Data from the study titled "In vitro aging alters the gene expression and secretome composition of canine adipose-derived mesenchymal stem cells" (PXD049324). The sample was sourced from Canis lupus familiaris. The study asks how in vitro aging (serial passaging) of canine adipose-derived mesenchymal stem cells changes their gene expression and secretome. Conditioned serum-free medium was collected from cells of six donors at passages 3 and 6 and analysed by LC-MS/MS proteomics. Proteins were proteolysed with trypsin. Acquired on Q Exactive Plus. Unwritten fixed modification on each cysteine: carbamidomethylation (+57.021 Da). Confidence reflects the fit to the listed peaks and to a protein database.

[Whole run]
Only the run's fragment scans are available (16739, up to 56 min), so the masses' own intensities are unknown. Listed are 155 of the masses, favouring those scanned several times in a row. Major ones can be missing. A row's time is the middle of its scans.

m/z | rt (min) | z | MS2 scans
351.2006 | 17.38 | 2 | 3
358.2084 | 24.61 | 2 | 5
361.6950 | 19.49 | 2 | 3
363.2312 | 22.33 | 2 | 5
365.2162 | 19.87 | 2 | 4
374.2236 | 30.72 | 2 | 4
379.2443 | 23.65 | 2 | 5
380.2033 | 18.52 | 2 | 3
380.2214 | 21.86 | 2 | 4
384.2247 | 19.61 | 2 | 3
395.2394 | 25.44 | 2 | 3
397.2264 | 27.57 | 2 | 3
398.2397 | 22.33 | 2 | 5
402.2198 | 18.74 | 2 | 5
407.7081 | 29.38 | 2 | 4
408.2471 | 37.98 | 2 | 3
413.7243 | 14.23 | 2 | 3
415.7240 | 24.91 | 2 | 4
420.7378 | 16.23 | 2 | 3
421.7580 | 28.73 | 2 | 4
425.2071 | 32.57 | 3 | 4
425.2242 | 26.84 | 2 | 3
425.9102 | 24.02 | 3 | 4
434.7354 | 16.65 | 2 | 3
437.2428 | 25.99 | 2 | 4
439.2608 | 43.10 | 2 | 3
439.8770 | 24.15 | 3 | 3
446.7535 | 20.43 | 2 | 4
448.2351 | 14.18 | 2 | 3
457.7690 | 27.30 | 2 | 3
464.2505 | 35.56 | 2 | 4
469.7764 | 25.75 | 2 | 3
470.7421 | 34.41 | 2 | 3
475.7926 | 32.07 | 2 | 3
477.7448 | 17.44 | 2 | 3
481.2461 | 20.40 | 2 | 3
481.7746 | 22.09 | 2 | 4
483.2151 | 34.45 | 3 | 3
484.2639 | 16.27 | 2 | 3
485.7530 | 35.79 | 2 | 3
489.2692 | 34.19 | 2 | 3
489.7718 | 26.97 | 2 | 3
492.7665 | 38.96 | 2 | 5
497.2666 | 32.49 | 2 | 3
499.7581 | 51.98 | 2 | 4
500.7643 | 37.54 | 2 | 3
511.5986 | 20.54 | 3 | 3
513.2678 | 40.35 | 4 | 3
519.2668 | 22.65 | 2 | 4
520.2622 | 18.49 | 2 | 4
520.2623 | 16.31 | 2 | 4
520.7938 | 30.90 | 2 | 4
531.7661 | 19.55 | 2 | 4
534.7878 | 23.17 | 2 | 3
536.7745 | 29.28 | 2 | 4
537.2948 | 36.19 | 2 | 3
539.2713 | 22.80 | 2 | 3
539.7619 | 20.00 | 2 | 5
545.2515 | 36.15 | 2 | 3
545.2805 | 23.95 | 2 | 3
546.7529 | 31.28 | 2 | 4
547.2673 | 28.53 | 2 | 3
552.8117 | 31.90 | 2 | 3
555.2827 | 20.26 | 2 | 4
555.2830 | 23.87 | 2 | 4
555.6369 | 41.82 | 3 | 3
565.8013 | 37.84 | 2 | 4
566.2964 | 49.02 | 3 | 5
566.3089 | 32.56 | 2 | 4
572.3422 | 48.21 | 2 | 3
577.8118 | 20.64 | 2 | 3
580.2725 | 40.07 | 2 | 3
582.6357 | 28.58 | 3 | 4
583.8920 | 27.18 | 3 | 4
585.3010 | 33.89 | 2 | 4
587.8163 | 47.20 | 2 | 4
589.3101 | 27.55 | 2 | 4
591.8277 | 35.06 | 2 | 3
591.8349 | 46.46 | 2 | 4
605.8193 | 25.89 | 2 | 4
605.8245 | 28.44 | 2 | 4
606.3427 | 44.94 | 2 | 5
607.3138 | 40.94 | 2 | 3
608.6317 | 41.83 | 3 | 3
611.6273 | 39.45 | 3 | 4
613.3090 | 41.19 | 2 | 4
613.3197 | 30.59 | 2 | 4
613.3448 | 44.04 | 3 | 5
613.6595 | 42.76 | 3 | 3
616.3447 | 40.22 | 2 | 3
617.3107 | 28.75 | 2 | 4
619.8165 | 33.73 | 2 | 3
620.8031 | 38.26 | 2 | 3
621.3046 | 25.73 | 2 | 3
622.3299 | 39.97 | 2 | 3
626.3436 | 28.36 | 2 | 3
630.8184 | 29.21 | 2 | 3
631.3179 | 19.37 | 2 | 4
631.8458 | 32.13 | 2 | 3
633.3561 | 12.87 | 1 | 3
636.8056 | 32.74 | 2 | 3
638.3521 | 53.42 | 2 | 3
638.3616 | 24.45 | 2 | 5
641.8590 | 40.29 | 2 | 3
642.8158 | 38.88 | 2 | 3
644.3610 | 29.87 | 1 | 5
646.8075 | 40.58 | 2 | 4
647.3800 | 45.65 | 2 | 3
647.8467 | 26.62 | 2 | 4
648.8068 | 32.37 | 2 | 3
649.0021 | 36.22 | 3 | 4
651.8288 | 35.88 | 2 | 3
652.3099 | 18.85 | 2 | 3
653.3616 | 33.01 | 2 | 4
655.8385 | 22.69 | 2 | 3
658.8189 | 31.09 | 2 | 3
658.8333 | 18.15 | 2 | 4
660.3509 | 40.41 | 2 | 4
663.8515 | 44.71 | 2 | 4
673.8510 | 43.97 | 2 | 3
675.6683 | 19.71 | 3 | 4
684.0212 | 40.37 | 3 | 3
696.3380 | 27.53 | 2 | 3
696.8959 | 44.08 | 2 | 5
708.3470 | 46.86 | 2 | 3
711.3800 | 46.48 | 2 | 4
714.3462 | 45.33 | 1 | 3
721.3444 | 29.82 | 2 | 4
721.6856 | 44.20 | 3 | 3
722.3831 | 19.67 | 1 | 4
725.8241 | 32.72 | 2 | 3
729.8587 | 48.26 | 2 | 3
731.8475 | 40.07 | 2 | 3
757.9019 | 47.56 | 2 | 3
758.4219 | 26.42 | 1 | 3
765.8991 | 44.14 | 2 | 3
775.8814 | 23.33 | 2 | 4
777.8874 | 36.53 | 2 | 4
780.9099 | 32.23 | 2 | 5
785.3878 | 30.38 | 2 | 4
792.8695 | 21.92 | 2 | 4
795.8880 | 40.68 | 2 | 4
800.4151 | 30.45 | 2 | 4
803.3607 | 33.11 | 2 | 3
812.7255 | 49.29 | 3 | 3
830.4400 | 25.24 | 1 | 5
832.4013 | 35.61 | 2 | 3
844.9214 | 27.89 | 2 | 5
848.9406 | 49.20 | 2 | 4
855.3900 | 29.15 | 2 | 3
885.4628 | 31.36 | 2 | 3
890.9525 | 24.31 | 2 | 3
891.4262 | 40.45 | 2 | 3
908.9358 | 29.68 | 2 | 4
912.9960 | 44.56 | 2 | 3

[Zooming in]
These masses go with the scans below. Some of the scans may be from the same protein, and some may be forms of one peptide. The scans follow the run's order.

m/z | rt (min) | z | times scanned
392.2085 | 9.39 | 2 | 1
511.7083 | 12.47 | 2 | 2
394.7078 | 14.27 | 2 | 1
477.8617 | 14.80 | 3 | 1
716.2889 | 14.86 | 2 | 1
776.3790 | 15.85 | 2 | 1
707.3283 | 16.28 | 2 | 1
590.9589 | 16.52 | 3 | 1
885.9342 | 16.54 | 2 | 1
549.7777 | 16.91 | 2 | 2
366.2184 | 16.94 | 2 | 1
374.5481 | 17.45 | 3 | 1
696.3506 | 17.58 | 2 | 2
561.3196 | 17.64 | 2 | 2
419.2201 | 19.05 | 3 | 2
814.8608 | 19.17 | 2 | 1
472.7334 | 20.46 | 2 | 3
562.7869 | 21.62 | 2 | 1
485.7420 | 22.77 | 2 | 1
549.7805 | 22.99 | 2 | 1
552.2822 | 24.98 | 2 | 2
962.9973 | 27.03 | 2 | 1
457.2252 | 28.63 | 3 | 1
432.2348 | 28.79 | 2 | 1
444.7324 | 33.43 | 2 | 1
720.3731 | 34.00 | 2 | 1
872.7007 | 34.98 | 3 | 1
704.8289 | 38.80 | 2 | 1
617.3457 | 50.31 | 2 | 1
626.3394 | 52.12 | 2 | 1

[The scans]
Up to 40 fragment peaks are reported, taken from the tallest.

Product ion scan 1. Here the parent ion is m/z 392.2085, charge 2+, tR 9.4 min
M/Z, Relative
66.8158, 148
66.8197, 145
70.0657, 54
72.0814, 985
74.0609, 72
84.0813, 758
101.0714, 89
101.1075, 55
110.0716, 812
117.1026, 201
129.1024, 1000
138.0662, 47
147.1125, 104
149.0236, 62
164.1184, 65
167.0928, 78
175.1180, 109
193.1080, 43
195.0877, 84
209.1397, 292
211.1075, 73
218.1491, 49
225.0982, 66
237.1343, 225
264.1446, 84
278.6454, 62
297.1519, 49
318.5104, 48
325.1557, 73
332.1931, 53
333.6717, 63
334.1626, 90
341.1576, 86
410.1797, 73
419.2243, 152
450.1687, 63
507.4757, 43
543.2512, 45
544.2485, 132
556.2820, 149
Potential peptides:
1) VQHSNAK (confidence 0.90)
Assignments: 72.08 V immonium, 84.08 K-NH3 immonium, 101.07 Q immonium, 101.11 K immonium, 110.07 H immonium, 129.10 y1-H2O+, 147.11 y1+, 211.11 b2-NH3+, 218.15 y2+, 278.65 y5++, 332.19 y3+, 333.67 y6-H2O++, 334.16 y6-NH3++, 410.18 int. HSNA, 419.22 y4+, 556.28 y5+

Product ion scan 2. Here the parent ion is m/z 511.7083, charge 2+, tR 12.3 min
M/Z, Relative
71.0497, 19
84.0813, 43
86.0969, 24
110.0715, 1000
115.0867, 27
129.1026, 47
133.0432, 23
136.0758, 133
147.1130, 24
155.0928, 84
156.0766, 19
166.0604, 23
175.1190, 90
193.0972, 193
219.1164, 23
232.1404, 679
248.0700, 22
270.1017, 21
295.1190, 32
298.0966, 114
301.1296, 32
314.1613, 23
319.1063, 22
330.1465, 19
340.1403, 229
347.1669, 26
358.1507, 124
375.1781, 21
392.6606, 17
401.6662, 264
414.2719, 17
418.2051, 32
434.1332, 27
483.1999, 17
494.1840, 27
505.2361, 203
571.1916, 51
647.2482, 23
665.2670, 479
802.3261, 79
Potential peptides:
1) GYHCSADGR (confidence 0.99)
Assignments: 110.07 H immonium, 133.04 C(cam) immonium, 136.08 Y immonium, 175.12 y1+, 193.10 a2+, 232.14 y2+, 248.07 int. CS, 270.10 int. HC-CO, 298.10 int. HC, 301.13 int. YH, 319.11 int. CSA, 340.14 b3-H2O+, 347.17 y3+, 358.15 b3+, 392.66 y7-H2O++, 401.67 y7++, 418.21 y4+, 434.13 int. CSAD, 483.20 y8++, 505.24 y5+, 665.27 y6+, 802.33 y7+

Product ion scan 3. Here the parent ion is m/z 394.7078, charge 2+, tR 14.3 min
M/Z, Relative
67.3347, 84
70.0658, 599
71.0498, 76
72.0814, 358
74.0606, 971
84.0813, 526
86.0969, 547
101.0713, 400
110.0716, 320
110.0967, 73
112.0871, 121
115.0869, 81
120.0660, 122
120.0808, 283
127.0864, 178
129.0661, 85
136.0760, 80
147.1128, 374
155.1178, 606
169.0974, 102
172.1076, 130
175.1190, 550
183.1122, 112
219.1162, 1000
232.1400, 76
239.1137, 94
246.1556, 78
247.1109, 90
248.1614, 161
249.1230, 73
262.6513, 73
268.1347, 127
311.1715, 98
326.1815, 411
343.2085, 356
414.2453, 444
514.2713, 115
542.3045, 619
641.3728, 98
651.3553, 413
Potential peptides:
1) M(ox)VQAPAR (confidence 0.99)
Assignments: 70.07 P immonium, 72.08 V immonium, 101.07 Q immonium, 112.09 R-NH3 immonium, 169.10 int. AP, 175.12 y1+, 183.11 b2-CH4SO+, 219.12 a2+, 246.16 y2+, 247.11 b2+, 311.17 b3-CH4SO+, 326.18 y3-NH3+, 343.21 y3+, 414.25 y4+, 542.30 y5+, 641.37 y6+

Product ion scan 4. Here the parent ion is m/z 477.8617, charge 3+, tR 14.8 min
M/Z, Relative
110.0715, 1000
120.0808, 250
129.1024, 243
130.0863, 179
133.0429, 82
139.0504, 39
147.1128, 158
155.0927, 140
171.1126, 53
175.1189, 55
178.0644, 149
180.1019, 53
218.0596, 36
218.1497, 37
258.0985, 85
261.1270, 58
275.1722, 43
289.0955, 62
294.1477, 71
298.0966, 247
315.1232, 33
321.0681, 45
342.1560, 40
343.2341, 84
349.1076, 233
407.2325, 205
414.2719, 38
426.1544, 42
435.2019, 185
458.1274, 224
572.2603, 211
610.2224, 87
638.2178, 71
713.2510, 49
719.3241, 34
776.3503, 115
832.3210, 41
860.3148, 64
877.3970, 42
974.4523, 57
Potential peptides:
1) HCCPTGFHCGAK (confidence 0.99)
Assignments: 110.07 H immonium, 120.08 F immonium, 129.10 y1-H2O+, 130.09 y1-NH3+, 133.04 C(cam) immonium, 147.11 y1+, 218.06 int. CG, 218.15 y2+, 275.17 y3+, 289.10 int. CGA, 298.10 b2+, 321.07 int. CC, 342.16 int. GFH, 426.15 int. HCGA, 435.20 y4+, 458.13 b3+, 572.26 y5+, 638.22 b5-H2O+, 713.25 b6+, 719.32 y6+, 776.35 y7+, 832.32 a7+, 860.31 b7+, 877.40 y8+, 974.45 y9+

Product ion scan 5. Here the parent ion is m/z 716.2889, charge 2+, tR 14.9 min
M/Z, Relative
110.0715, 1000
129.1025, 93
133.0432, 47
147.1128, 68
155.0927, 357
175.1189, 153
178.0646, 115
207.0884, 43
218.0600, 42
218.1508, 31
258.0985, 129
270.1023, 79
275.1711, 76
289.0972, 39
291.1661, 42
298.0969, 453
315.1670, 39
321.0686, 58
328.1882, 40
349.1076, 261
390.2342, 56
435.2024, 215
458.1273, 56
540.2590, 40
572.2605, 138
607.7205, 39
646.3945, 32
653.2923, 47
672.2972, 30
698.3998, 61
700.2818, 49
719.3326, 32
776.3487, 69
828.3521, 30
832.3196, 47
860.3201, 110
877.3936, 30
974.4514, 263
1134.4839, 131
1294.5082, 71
The same neutral mass as scan 4, at another charge and at about the same time. Shared peaks include scan 4's y2+, y3+, y4+, y5+, y6+, y7+, y8+ and y9+.
Potential peptides:
1) HCCPTGFHCGAK (confidence 0.99)
Assignments: 110.07 H immonium, 129.10 y1-H2O+, 133.04 C(cam) immonium, 147.11 y1+, 218.06 int. CG, 218.15 y2+, 270.10 a2+, 275.17 y3+, 289.10 int. CGA, 298.10 b2+, 321.07 int. CC, 435.20 y4+, 458.13 b3+, 540.26 int. PTGFH, 572.26 y5+, 607.72 b10++, 719.33 y6+, 776.35 y7+, 832.32 a7+, 860.32 b7+, 877.39 y8+, 974.45 y9+, 1134.48 y10+, 1294.51 y11+

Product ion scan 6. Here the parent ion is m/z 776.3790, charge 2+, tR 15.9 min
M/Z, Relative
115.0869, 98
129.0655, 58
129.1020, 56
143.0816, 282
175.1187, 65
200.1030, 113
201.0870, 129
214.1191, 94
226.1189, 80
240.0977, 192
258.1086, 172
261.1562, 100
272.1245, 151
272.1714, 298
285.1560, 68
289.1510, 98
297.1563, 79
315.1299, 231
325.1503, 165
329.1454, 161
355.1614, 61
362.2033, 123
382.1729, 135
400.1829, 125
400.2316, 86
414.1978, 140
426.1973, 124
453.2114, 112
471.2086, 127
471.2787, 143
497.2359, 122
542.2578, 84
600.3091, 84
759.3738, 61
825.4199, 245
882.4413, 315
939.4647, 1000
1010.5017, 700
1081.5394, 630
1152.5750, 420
Potential peptides:
1) AAEQAAAGGPQEAQPR (confidence 0.99)
Assignments: 115.09 a2+, 129.07 int. AG, 143.08 b2+, 175.12 y1+, 200.10 int. QA, 201.09 int. AE, 214.12 int. AAA, 226.12 int. PQ, 240.10 int. EQ-H2O, 258.11 int. EQ, 272.12 b3+, 272.17 y2+, 297.16 int. AQP, 329.15 int. AEQ, 355.16 int. PQE, 382.17 b4-H2O+, 400.18 b4+, 400.23 y3+, 426.20 int. PQEA, 453.21 b5-H2O+, 497.24 y10-NH3++, 542.26 b6+, 600.31 y5+, 825.42 y7+, 882.44 y8+, 939.46 y9+, 1010.50 y10+, 1081.54 y11+, 1152.58 y12+

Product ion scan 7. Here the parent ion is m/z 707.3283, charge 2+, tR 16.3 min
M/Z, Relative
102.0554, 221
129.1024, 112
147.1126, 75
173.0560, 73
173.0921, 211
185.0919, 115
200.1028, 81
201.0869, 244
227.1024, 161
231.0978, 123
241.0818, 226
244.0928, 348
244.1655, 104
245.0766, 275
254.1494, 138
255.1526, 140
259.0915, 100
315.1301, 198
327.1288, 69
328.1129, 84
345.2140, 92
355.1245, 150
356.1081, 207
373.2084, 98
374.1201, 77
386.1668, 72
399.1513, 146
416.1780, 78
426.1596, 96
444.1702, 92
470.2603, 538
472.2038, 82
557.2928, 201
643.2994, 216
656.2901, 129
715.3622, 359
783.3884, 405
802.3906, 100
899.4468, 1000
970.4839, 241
Potential peptides:
1) AEDGAAPSPSGETPK (confidence 0.99)
Assignments: 102.06 E immonium, 129.10 y1-H2O+, 147.11 y1+, 173.09 a2+, 200.10 int. GAA, 201.09 b2+, 244.09 int. DGA, 244.17 y2+, 315.13 int. DGAA, 345.21 y3+, 355.12 b4-H2O+, 416.18 a5+, 426.16 b5-H2O+, 444.17 b5+, 472.20 int. PSGET, 715.36 y7+, 802.39 y8+, 899.45 y9+, 970.48 y10+

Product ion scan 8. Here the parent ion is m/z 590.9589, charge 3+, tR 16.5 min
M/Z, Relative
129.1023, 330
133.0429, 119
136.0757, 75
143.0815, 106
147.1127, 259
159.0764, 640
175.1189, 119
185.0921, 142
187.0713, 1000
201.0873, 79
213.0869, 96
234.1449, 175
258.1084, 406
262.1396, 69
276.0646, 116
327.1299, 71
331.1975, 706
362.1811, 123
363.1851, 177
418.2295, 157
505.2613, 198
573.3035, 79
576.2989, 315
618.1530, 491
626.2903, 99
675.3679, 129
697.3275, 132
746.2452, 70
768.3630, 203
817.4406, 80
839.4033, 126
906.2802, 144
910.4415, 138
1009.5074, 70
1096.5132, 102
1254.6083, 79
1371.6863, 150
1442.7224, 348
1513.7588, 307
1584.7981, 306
Potential peptides:
1) GEAAAERPGDAAVASSPSK (confidence 0.99)
Assignments: 129.10 y1-H2O+, 143.08 int. AA, 147.11 y1+, 159.08 a2+, 185.09 int. SP, 187.07 b2+, 201.09 int. EA, 234.14 y2+, 258.11 b3+, 331.20 y3+, 418.23 y4+, 505.26 y5+, 576.30 y6+, 675.37 y7+, 817.44 y9+, 839.40 b9+, 1371.69 y14+, 1442.72 y15+, 1513.76 y16+, 1584.80 y17+

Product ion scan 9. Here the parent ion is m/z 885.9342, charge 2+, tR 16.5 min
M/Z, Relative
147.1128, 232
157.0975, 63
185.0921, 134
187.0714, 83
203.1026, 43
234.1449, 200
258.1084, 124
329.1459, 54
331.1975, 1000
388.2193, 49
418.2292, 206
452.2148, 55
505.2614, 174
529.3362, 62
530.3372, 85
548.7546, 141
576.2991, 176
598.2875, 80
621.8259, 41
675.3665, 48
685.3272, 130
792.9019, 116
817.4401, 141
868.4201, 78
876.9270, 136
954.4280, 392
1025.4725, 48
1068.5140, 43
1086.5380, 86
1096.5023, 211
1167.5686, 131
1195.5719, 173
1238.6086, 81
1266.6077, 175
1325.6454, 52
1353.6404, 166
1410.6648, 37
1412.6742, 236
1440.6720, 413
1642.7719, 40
The same neutral mass as scan 8, at another charge and at about the same time. Shared peaks include that scan's y1+, y2+, y3+, y4+, y5+, y6+, y7+ and y9+.
Potential peptides:
1) GEAAAERPGDAAVASSPSK (confidence 0.99)
Assignments: 147.11 y1+, 157.10 int. SP-CO, 185.09 int. SP, 187.07 b2+, 234.14 y2+, 258.11 b3+, 329.15 b4+, 331.20 y3+, 418.23 y4+, 505.26 y5+, 548.75 b12++, 576.30 y6+, 598.29 b13++, 621.83 y13++, 675.37 y7+, 685.33 b7+, 792.90 y17++, 817.44 y9+, 876.93 precursor-H2O++, 954.43 b10+, 1025.47 b11+, 1068.51 a12+, 1086.54 y12+, 1096.50 b12+, 1167.57 a13+, 1195.57 b13+, 1238.61 a14+, 1266.61 b14+, 1325.65 a15+, 1353.64 b15+, 1412.67 a16+, 1440.67 b16+

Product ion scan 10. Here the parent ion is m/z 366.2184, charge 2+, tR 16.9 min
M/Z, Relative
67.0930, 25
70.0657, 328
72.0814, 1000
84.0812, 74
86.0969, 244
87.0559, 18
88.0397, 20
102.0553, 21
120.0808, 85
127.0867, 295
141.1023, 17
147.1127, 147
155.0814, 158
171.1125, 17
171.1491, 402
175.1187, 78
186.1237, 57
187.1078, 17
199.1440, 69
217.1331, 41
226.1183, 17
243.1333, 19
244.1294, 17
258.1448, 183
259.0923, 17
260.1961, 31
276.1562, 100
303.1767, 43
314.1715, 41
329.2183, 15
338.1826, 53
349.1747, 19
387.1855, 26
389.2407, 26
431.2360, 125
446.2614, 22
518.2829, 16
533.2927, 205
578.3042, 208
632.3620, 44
Potential peptides:
1) VVSGLEK (confidence 0.99)
Assignments: 72.08 V immonium, 84.08 K-NH3 immonium, 86.10 L/I immonium, 102.06 E immonium, 147.11 y1+, 171.11 int. GL, 171.15 a2+, 187.11 int. VS, 199.14 b2+, 226.12 int. VSG-H2O, 243.13 int. LE, 244.13 int. VSG, 258.14 y2-H2O+, 276.16 y2+, 387.19 int. SGLE, 389.24 y3+, 446.26 y4+, 533.29 y5+, 632.36 y6+

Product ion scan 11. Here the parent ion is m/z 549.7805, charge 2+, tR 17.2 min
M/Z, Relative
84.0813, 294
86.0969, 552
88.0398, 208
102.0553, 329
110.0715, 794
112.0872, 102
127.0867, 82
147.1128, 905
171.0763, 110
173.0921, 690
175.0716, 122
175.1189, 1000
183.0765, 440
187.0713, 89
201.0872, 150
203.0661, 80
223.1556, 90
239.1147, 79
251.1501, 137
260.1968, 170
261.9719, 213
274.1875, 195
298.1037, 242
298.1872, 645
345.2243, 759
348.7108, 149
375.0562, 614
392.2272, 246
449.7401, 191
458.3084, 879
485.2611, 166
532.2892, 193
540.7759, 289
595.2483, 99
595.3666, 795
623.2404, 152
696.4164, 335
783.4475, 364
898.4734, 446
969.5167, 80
Potential peptides:
1) EADSTHLAVR (confidence 0.99)
Assignments: 86.10 L/I immonium, 88.04 D immonium, 102.06 a1+, 110.07 H immonium, 112.09 R-NH3 immonium, 173.09 a2+, 175.07 int. DS-CO, 175.12 y1+, 183.08 b2-H2O+, 187.07 int. AD, 201.09 b2+, 203.07 int. DS, 223.16 int. HL-CO, 239.11 int. TH, 251.15 int. HL, 274.19 y2+, 298.10 b3-H2O+, 298.19 y5++, 345.22 y3+, 348.71 y6++, 392.23 y7++, 449.74 y8++, 458.31 y4+, 485.26 y9++, 540.78 precursor-H2O++, 595.37 y5+, 623.24 b6-H2O+, 696.42 y6+, 783.45 y7+, 898.47 y8+, 969.52 y9+

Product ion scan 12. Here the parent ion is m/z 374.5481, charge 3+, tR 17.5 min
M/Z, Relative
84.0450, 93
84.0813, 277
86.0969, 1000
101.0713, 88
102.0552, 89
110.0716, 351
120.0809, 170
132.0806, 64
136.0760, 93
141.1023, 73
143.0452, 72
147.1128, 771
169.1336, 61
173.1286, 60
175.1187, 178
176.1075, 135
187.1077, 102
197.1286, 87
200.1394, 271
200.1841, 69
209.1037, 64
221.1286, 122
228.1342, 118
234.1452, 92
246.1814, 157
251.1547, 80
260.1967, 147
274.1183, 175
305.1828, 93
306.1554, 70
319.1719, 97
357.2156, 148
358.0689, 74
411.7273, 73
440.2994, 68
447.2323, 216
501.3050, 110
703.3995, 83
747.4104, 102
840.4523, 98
Potential peptides:
1) LPAHTVQEVK (confidence 0.99)
Assignments: 84.05 E-H2O immonium, 84.08 K-NH3 immonium, 86.10 L/I immonium, 101.07 Q immonium, 102.06 E immonium, 110.07 H immonium, 147.11 y1+, 200.14 int. VQ-CO, 209.10 int. AH, 228.13 int. VQ, 246.18 y2+, 306.16 int. PAH, 357.22 y3-H2O+, 411.73 y7-H2O++, 703.40 y6+, 747.41 b7+, 840.45 y7+

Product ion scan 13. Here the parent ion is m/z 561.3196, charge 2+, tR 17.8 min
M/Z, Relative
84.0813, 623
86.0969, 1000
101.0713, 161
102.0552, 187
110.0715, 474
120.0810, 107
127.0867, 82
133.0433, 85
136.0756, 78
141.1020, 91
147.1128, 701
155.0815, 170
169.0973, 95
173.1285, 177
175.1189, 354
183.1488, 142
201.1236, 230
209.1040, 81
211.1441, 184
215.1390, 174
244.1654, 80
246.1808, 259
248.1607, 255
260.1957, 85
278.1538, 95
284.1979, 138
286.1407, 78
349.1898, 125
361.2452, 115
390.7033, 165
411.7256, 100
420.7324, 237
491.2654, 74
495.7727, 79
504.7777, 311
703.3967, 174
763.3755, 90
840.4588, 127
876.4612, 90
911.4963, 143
Same neutral mass as scan 12, at another charge and at about the same time. The peaks in common include scan 12's y1+, y2+, y6+ and y7+.
Potential peptides:
1) LPAHTVQEVK (confidence 0.99)
Assignments: 84.08 K-NH3 immonium, 86.10 L/I immonium, 101.07 Q immonium, 102.06 E immonium, 110.07 H immonium, 141.10 int. PA-CO, 147.11 y1+, 169.10 int. PA, 173.13 int. TV-CO, 183.15 a2+, 201.12 int. TV, 209.10 int. AH, 211.14 b2+, 246.18 y2+, 411.73 y7-H2O++, 420.73 y7++, 495.77 y9-H2O++, 504.78 y9++, 703.40 y6+, 840.46 y7+, 876.46 b8+, 911.50 y8+

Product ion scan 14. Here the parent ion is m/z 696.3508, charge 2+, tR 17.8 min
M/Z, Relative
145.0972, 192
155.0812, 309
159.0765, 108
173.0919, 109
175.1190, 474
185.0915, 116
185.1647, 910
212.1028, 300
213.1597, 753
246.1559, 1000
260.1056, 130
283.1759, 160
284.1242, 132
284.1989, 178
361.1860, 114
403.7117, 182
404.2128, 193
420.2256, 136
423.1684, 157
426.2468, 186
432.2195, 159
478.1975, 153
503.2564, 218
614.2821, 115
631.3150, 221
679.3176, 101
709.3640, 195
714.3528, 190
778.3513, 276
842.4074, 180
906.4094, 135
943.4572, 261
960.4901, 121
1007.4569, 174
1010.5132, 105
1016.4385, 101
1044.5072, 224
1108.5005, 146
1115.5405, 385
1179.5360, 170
Potential peptides:
1) VLATTQM(ox)QAADAR (confidence 0.99)
Assignments: 145.10 int. AT-CO, 155.08 int. AT-H2O, 173.09 int. AT, 175.12 y1+, 185.16 a2+, 213.16 b2+, 246.16 y2+, 284.20 b3+, 361.19 y3+, 432.22 y4+, 478.20 int. TTQM(ox), 503.26 y5+, 631.32 y6+, 714.35 y7-CH4SO+, 778.35 y7+, 842.41 y8-CH4SO+, 906.41 y8+, 943.46 b9-NH3+, 960.49 b9+, 1007.46 y9+, 1044.51 y10-CH4SO+, 1108.50 y10+, 1115.54 y11-CH4SO+, 1179.54 y11+

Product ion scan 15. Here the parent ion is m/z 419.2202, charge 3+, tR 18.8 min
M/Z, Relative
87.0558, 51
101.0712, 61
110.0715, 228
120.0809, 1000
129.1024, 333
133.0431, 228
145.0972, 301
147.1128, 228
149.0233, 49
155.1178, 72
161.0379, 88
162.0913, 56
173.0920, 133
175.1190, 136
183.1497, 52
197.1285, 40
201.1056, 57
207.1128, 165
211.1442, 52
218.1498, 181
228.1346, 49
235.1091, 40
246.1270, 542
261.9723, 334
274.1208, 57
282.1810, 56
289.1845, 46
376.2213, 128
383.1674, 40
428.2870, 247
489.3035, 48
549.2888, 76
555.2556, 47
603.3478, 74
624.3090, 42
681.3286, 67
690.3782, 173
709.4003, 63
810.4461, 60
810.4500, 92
Potential peptides:
1) CLTATGSHPLAK (confidence 0.99)
Assignments: 110.07 H immonium, 129.10 y1-H2O+, 133.04 a1+, 147.11 y1+, 218.15 y2+, 246.13 a2+, 274.12 b2+, 282.18 int. PLA, 383.17 int. TGSH, 428.29 y4+, 709.40 y7+, 810.45 y8+

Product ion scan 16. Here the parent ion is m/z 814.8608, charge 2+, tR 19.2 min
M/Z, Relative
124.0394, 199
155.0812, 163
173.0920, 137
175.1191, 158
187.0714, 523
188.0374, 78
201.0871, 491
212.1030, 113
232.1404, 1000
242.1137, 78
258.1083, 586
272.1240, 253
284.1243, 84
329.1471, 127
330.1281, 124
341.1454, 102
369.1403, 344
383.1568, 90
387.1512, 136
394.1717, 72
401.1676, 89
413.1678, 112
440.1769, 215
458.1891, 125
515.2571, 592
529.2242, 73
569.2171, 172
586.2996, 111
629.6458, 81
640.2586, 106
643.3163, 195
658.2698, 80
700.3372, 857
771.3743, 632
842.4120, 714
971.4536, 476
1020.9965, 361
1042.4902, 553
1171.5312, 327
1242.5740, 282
Potential peptides:
1) EAGEAEAEAAGGAPADGR (confidence 0.99)
Assignments: 173.09 a2+, 175.12 y1+, 187.07 int. GE, 201.09 b2+, 232.14 y2+, 258.11 b3+, 272.12 int. AEA, 284.12 int. PAD, 329.15 int. AGEA, 330.13 int. EAE, 341.15 int. PADG, 369.14 b4-H2O+, 387.15 b4+, 401.17 int. EAEA, 440.18 b5-H2O+, 458.19 b5+, 515.26 y5+, 569.22 b6-H2O+, 586.30 y6+, 640.26 b7-H2O+, 643.32 y7+, 658.27 b7+, 700.34 y8+, 771.37 y9+, 842.41 y10+, 971.45 y11+, 1042.49 y12+, 1171.53 y13+, 1242.57 y14+

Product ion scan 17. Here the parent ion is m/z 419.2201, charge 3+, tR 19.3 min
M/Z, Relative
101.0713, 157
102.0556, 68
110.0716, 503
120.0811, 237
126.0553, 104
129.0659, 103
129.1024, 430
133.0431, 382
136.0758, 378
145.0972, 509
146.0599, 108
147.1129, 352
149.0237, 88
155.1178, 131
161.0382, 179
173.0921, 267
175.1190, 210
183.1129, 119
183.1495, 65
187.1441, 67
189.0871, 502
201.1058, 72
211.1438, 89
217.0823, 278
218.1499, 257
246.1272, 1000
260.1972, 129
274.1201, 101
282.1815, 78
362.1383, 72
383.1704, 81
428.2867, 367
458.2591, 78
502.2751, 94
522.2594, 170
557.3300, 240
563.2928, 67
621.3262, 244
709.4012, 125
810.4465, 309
Same precursor as scan 15 and at about the same time. The peaks in common include scan 15's b2+, y1+, y2+, y4+, y7+ and y8+.
Potential peptides:
1) CLTATGSHPLAK (confidence 0.99)
Assignments: 110.07 H immonium, 129.10 y1-H2O+, 133.04 a1+, 147.11 y1+, 218.15 y2+, 246.13 a2+, 274.12 b2+, 282.18 int. PLA, 383.17 int. TGSH, 428.29 y4+, 709.40 y7+, 810.45 y8+

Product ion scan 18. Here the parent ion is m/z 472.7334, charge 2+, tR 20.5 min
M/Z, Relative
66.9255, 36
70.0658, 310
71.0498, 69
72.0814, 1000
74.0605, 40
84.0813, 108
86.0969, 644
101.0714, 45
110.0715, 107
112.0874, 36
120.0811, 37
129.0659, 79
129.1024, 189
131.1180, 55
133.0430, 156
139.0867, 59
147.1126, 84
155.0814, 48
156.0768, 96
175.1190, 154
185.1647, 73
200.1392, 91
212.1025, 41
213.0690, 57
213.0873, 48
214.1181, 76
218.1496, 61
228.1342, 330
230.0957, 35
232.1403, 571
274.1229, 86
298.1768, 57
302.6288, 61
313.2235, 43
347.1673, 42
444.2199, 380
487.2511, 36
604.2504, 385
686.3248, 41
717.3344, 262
Potential peptides:
1) AGVICPDGR (confidence 0.99)
Assignments: 70.07 P immonium, 72.08 V immonium, 86.10 L/I immonium, 101.07 a2+, 112.09 R-NH3 immonium, 129.07 b2+, 133.04 C(cam) immonium, 175.12 y1+, 200.14 a3+, 213.09 int. PD, 228.13 b3+, 232.14 y2+, 274.12 int. IC, 302.63 y5++, 347.17 y3+, 444.22 y4+, 604.25 y5+, 717.33 y6+

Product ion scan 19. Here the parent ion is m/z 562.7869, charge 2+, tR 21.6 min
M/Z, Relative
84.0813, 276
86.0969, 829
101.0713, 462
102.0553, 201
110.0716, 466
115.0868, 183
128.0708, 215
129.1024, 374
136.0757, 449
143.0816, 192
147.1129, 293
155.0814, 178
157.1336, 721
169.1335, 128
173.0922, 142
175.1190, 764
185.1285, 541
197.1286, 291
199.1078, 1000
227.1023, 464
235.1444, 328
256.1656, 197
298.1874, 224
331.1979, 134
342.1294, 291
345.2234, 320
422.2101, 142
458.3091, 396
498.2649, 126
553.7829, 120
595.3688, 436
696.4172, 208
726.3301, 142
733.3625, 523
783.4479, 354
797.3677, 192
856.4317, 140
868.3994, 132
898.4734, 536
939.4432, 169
Against scan 11, this peptide measures about 26.01 Da heavier. The peaks in common include scan 11's y1+, y3+, y4+, y5+, y5++, y6+, y7+ and y8+. Moved by the same mass: scan 11's b2+ to 227.10.
Potential peptides:
1) (+26)-EADSTHLAVR (confidence 0.60)
2) something else (confidence 0.40)
Assignments: 86.10 L/I immonium, 102.06 E immonium, 110.07 H immonium, 128.07 a1+, 157.13 int. LA-CO, 175.12 y1+, 185.13 int. LA, 199.11 a2+, 227.10 b2+, 298.19 y5++, 342.13 b3+, 345.22 y3+, 458.31 y4+, 553.78 precursor-H2O++, 595.37 y5+, 696.42 y6+, 783.45 y7+, 898.47 y8+

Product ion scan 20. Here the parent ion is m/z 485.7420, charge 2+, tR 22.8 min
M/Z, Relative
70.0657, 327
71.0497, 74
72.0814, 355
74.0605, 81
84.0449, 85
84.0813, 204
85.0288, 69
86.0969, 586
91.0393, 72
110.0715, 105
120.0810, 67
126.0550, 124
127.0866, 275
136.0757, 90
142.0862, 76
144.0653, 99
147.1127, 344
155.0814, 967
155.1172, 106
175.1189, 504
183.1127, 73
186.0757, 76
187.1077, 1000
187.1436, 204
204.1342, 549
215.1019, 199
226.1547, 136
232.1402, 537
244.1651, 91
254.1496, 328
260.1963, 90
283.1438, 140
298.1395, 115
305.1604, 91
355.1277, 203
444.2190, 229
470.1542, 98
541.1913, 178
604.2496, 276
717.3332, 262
Relative to scan 18, the neutral mass is about 26.02 Da heavier. Recurring here: that scan's y1+, y2+, y4+, y5+ and y6+. Shifted by that mass: scan 18's b2+ to 155.08, b3+ to 254.15.
Potential peptides:
1) (+26)-AGVICPDGR (confidence 0.85)
2) something else (confidence 0.15)
Assignments: 70.07 P immonium, 72.08 V immonium, 86.10 L/I immonium, 127.09 a2+, 155.08 b2+, 175.12 y1+, 226.15 a3+, 232.14 y2+, 254.15 b3+, 444.22 y4+, 604.25 y5+, 717.33 y6+

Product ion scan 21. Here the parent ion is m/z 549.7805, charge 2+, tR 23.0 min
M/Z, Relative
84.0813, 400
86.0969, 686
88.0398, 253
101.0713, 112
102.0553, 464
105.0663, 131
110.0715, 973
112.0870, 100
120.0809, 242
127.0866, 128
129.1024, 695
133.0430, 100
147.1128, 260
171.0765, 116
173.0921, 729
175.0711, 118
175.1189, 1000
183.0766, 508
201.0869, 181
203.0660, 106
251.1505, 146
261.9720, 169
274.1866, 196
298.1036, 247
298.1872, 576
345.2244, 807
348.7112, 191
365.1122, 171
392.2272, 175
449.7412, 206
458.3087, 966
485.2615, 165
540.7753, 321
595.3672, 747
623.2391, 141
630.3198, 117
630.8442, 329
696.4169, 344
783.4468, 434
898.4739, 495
The same precursor as scan 11, but 6 min later. Recurring here: scan 11's y5++, y6+, y6++, y7+, y7++, y8+, y8++ and y9++.
Potential peptides:
1) EADSTHLAVR (confidence 0.99)
Assignments: 86.10 L/I immonium, 88.04 D immonium, 102.06 a1+, 110.07 H immonium, 112.09 R-NH3 immonium, 173.09 a2+, 175.07 int. DS-CO, 175.12 y1+, 183.08 b2-H2O+, 201.09 b2+, 203.07 int. DS, 251.15 int. HL, 274.19 y2+, 298.10 b3-H2O+, 298.19 y5++, 345.22 y3+, 348.71 y6++, 392.23 y7++, 449.74 y8++, 458.31 y4+, 485.26 y9++, 540.78 precursor-H2O++, 595.37 y5+, 623.24 b6-H2O+, 696.42 y6+, 783.45 y7+, 898.47 y8+

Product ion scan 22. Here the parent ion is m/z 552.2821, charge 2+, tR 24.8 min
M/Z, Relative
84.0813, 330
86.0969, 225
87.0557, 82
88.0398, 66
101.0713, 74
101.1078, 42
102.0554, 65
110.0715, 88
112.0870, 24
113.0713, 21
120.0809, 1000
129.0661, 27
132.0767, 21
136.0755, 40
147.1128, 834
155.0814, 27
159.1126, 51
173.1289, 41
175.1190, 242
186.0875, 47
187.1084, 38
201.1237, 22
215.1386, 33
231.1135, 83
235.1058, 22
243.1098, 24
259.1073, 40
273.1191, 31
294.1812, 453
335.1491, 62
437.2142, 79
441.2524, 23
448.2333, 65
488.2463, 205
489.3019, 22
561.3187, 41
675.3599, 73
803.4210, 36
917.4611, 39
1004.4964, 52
Potential peptides:
1) VSNQNLLCR (confidence 0.99)
Assignments: 86.10 L/I immonium, 87.06 N immonium, 101.07 Q immonium, 112.09 R-NH3 immonium, 159.11 a2+, 175.12 y1+, 187.11 b2+, 335.15 y2+, 448.23 y3+, 561.32 y4+, 675.36 y5+, 803.42 y6+, 917.46 y7+, 1004.50 y8+

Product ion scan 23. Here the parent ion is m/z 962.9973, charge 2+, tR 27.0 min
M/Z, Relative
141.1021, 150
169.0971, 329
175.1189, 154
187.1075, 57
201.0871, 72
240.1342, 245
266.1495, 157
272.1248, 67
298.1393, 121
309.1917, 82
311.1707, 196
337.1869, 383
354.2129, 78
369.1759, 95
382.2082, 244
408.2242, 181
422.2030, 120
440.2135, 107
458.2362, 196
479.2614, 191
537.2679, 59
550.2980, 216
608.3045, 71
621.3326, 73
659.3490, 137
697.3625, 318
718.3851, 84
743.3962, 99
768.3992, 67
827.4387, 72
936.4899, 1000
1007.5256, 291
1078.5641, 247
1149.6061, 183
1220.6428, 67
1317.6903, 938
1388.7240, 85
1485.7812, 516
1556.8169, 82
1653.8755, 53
Potential peptides:
1) EAAPAPAPAAAAPAAPAAPADR (confidence 0.99)
Assignments: 141.10 int. AP-CO, 169.10 int. AP, 175.12 y1+, 201.09 b2+, 240.13 int. AAP, 266.15 int. PAP, 272.12 b3+, 311.17 int. AAPA, 337.19 int. APAP, 369.18 b4+, 382.21 int. PAAAA, 408.22 int. PAPAA, 422.20 b5-H2O+, 440.21 b5+, 458.24 y4+, 479.26 int. PAPAAA, 537.27 b6+, 608.30 b7+, 659.35 y15++, 697.36 y7+, 743.40 y17++, 768.40 y8+, 827.44 y19++, 936.49 y10+, 1007.53 y11+, 1078.56 y12+, 1149.61 y13+, 1220.64 y14+, 1317.69 y15+, 1388.72 y16+, 1485.78 y17+, 1556.82 y18+, 1653.88 y19+

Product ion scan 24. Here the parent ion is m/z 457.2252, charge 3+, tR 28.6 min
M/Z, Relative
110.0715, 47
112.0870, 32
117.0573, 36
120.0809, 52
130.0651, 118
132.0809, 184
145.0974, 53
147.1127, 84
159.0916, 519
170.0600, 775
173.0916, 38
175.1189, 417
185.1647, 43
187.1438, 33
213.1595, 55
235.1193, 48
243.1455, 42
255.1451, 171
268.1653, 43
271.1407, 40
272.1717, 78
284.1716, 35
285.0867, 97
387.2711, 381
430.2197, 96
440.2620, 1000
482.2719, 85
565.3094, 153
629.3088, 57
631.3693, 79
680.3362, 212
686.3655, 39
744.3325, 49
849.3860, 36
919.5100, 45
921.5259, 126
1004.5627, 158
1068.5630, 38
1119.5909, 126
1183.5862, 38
Potential peptides:
1) WDM(ox)PLRDPAPR (confidence 0.95)
Assignments: 112.09 R-NH3 immonium, 159.09 W immonium, 175.12 y1+, 255.15 y2-NH3+, 272.17 y2+, 440.26 y4+, 482.27 int. PLRD, 921.53 y8+, 1004.56 y9-CH4SO+, 1068.56 y9+, 1119.59 y10-CH4SO+, 1183.59 y10+

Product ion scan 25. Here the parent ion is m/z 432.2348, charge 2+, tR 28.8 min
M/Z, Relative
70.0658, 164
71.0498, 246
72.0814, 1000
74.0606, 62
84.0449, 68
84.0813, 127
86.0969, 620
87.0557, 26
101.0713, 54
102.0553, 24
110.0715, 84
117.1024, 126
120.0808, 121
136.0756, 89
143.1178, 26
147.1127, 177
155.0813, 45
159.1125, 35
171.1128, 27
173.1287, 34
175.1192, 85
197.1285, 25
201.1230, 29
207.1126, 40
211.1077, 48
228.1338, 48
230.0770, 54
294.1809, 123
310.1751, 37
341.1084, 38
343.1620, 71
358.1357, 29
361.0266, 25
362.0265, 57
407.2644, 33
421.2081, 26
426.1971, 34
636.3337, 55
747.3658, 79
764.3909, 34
Potential peptides:
1) VQNDLFK (confidence 0.99)
Assignments: 72.08 V immonium, 84.04 Q-NH3 immonium, 84.08 K-NH3 immonium, 86.10 L/I immonium, 87.06 N immonium, 101.07 Q immonium, 120.08 F immonium, 147.11 y1+, 211.11 b2-NH3+, 228.13 b2+, 230.08 int. ND, 294.18 y2+, 343.16 int. NDL, 358.14 int. QND, 407.26 y3+, 636.33 y5+, 747.37 y6-NH3+, 764.39 y6+

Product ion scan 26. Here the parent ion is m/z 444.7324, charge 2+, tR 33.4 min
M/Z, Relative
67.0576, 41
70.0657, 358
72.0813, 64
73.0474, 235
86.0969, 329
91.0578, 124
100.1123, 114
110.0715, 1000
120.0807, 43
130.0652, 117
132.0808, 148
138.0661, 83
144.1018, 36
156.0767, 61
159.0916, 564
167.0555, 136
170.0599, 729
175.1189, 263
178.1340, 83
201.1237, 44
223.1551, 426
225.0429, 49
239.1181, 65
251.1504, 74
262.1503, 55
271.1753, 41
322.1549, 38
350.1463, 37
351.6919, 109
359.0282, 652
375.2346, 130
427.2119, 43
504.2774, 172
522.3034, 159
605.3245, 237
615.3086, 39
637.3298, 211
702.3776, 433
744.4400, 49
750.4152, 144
Potential peptides:
1) WPTELSR (confidence 0.99)
Assignments: 70.07 P immonium, 86.10 L/I immonium, 159.09 W immonium, 175.12 y1+, 262.15 y2+, 351.69 y6++, 375.23 y3+, 504.28 y4+, 605.32 y5+, 702.38 y6+

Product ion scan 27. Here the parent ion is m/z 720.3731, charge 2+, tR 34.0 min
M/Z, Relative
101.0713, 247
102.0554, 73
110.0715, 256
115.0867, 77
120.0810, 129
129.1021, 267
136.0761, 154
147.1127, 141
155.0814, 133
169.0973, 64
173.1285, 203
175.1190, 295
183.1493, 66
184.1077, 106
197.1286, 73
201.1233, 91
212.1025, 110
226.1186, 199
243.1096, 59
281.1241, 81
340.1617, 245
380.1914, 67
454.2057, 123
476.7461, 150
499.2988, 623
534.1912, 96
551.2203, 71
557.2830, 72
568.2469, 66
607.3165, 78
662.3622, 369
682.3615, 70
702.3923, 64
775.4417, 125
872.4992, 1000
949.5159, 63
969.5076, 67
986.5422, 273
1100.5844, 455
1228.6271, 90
Potential peptides:
1) NPQNNPIYPNLR (confidence 0.99)
Assignments: 101.07 Q immonium, 136.08 Y immonium, 175.12 y1+, 184.11 a2+, 212.10 b2+, 226.12 int. PQ, 243.11 int. QN, 340.16 b3+, 454.21 b4+, 499.30 y4+, 551.22 b5-NH3+, 568.25 b5+, 662.36 y5+, 775.44 y6+, 872.50 y7+, 969.51 y8-NH3+, 986.54 y8+, 1100.58 y9+

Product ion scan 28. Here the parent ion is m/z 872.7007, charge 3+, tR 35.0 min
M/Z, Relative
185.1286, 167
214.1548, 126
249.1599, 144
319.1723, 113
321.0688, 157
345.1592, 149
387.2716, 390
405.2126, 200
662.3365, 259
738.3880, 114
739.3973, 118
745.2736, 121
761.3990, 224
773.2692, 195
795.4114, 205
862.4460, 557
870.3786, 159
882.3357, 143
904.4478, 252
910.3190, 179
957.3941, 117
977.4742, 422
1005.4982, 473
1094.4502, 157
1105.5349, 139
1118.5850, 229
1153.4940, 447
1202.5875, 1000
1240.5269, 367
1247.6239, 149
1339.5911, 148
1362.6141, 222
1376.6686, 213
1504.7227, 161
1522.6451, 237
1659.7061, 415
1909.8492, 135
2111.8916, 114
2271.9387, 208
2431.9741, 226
Potential peptides:
1) AICCSDHLHCCPQDTVCDLVR (confidence 0.99)
Assignments: 185.13 b2+, 321.07 int. CC, 345.16 b3+, 387.27 y3+, 662.34 y5+, 761.40 y6+, 862.45 y7+, 957.39 b8+, 977.47 y8+, 1094.45 b9+, 1105.53 y9+, 1202.59 y10+, 1362.61 y11+, 1522.65 y12+, 1659.71 y13+, 1909.85 y15+, 2111.89 y17+, 2271.94 y18+, 2431.97 y19+

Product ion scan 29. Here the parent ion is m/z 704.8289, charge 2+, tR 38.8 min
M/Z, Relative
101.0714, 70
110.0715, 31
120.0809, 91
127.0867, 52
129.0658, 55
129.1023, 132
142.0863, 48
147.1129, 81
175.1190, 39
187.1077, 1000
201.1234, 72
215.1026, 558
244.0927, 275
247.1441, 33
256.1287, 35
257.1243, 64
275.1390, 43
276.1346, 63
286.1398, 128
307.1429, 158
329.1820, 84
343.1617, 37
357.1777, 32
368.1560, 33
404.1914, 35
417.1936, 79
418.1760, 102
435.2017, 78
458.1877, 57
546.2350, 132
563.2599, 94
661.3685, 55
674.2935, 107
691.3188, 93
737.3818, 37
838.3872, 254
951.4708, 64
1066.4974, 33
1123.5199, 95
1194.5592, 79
Potential peptides:
1) DVAGDIFQQQCK (confidence 0.99)
Assignments: 101.07 Q immonium, 120.08 F immonium, 129.07 int. AG, 129.10 y1-H2O+, 147.11 y1+, 187.11 a2+, 215.10 b2+, 244.09 int. AGD, 257.12 int. QQ, 276.13 int. FQ, 286.14 b3+, 307.14 y2+, 343.16 b4+, 357.18 int. AGDI, 404.19 int. FQQ, 417.19 y3-H2O+, 418.18 y3-NH3+, 435.20 y3+, 458.19 b5+, 546.24 y4-NH3+, 563.26 y4+, 674.29 y5-NH3+, 691.32 y5+, 838.39 y6+, 951.47 y7+, 1066.50 y8+, 1123.52 y9+, 1194.56 y10+

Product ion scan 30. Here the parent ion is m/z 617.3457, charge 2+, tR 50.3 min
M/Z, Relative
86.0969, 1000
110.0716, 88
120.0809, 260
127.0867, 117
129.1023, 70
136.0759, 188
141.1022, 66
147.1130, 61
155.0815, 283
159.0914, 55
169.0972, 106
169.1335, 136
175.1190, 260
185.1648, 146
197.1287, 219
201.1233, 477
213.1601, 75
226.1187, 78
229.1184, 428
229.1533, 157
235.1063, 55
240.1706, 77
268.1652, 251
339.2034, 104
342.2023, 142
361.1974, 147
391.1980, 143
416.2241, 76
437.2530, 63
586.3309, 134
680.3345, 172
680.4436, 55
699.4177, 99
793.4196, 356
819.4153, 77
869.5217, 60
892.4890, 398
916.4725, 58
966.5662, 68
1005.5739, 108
Potential peptides:
1) DLIVLNEVYR (confidence 0.99)
Assignments: 86.10 L/I immonium, 136.08 Y immonium, 175.12 y1+, 185.16 int. IV-CO, 201.12 a2+, 213.16 int. IV, 229.12 b2+, 342.20 b3+, 437.25 y3+, 680.33 y5+, 793.42 y6+, 892.49 y7+, 1005.57 y8+

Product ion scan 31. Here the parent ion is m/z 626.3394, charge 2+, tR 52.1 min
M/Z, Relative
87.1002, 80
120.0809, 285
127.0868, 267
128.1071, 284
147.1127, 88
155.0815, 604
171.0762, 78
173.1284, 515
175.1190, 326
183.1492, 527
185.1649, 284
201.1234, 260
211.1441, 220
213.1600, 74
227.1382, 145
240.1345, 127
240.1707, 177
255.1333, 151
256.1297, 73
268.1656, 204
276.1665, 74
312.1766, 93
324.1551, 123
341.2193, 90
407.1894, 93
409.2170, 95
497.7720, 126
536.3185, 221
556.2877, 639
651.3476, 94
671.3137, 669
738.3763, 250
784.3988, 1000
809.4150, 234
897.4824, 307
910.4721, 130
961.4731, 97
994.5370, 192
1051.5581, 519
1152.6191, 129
Potential peptides:
1) VTGPILDFFSR (confidence 0.99)
Assignments: 120.08 F immonium, 127.09 int. GP-CO, 155.08 int. GP, 173.13 a2+, 175.12 y1+, 183.15 int. PI-CO, 201.12 b2+, 211.14 int. PI, 240.13 b3-H2O+, 256.13 int. TGP, 268.17 int. GPI, 409.22 y3+, 497.77 y8++, 556.29 y4+, 671.31 y5+, 784.40 y6+, 897.48 y7+, 994.54 y8+, 1051.56 y9+

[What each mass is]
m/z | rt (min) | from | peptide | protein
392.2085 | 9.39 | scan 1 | VQHSNAK | AP2A1
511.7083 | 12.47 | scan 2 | GYHCSADGR | GRN
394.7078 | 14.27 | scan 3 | M(ox)VQAPAR | GRN
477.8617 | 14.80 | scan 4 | HCCPTGFHCGAK | GRN
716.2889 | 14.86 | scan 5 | HCCPTGFHCGAK | GRN
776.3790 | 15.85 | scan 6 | AAEQAAAGGPQEAQPR | Myristoylated alanine-rich C-kinase substrate (A0A8C0MB33)
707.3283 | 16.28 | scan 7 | AEDGAAPSPSGETPK | Myristoylated alanine-rich C-kinase substrate (A0A8C0MB33)
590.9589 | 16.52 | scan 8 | GEAAAERPGDAAVASSPSK | Myristoylated alanine-rich C-kinase substrate (A0A8C0MB33)
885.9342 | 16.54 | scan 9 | GEAAAERPGDAAVASSPSK | Myristoylated alanine-rich C-kinase substrate (A0A8C0MB33)
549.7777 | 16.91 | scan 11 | EADSTHLAVR | GRN
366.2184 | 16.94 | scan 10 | VVSGLEK | GRN
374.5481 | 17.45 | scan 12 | LPAHTVQEVK | GRN
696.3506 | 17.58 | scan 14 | VLATTQM(ox)QAADAR | ANPEP
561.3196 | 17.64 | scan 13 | LPAHTVQEVK | GRN
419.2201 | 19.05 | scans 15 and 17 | CLTATGSHPLAK | GRN
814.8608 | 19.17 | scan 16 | EAGEAEAEAAGGAPADGR | Myristoylated alanine-rich C-kinase substrate (A0A8C0MB33)
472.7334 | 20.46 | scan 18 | AGVICPDGR | GRN
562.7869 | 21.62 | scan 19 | (+26)-EADSTHLAVR (uncertain) | GRN, if the peptide is right
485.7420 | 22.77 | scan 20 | (+26)-AGVICPDGR | GRN
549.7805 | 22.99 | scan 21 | EADSTHLAVR | GRN
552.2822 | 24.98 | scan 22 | VSNQNLLCR | CCN family member 5 (A0A8C0TM96)
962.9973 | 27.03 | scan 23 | EAAPAPAPAAAAPAAPAAPADR | Myristoylated alanine-rich C-kinase substrate (A0A8C0MB33)
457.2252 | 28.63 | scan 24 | WDM(ox)PLRDPAPR | GRN
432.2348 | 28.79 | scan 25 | VQNDLFK | ANPEP
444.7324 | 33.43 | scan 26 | WPTELSR | GRN
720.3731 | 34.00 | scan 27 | NPQNNPIYPNLR | ANPEP
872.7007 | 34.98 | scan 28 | AICCSDHLHCCPQDTVCDLVR | GRN
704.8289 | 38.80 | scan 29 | DVAGDIFQQQCK | G6PD
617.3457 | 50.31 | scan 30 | DLIVLNEVYR | ANPEP
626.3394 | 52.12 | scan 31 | VTGPILDFFSR | ANPEP

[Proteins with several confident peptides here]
- Scans 2, 3, 4, 5, 10, 11, 12, 13, 15, 17, 18, 20, 21, 24, 26 and 28: 11 peptides of Progranulin (GRN, A0A8I3MYY5). These scans cover residues 115-121, 168-176, 244-255, 265-273, 298-318, 334-343, 405-411, 482-488, 558-567, 617-628 and 640-650 of its 653 residues. Scan 19 may belong here too.
- Scans 6, 7, 8, 9, 16 and 23: 5 peptides of Myristoylated alanine-rich C-kinase substrate (A0A8C0MB33). These scans cover residues 12-30, 92-113, 147-161, 186-203 and 250-265 of its 404 residues.
- Scans 14, 25, 27, 30 and 31: 5 peptides of Aminopeptidase N (ANPEP, P79143). These scans cover residues 212-224, 326-336, 439-448, 615-621 and 790-801 of its 975 residues.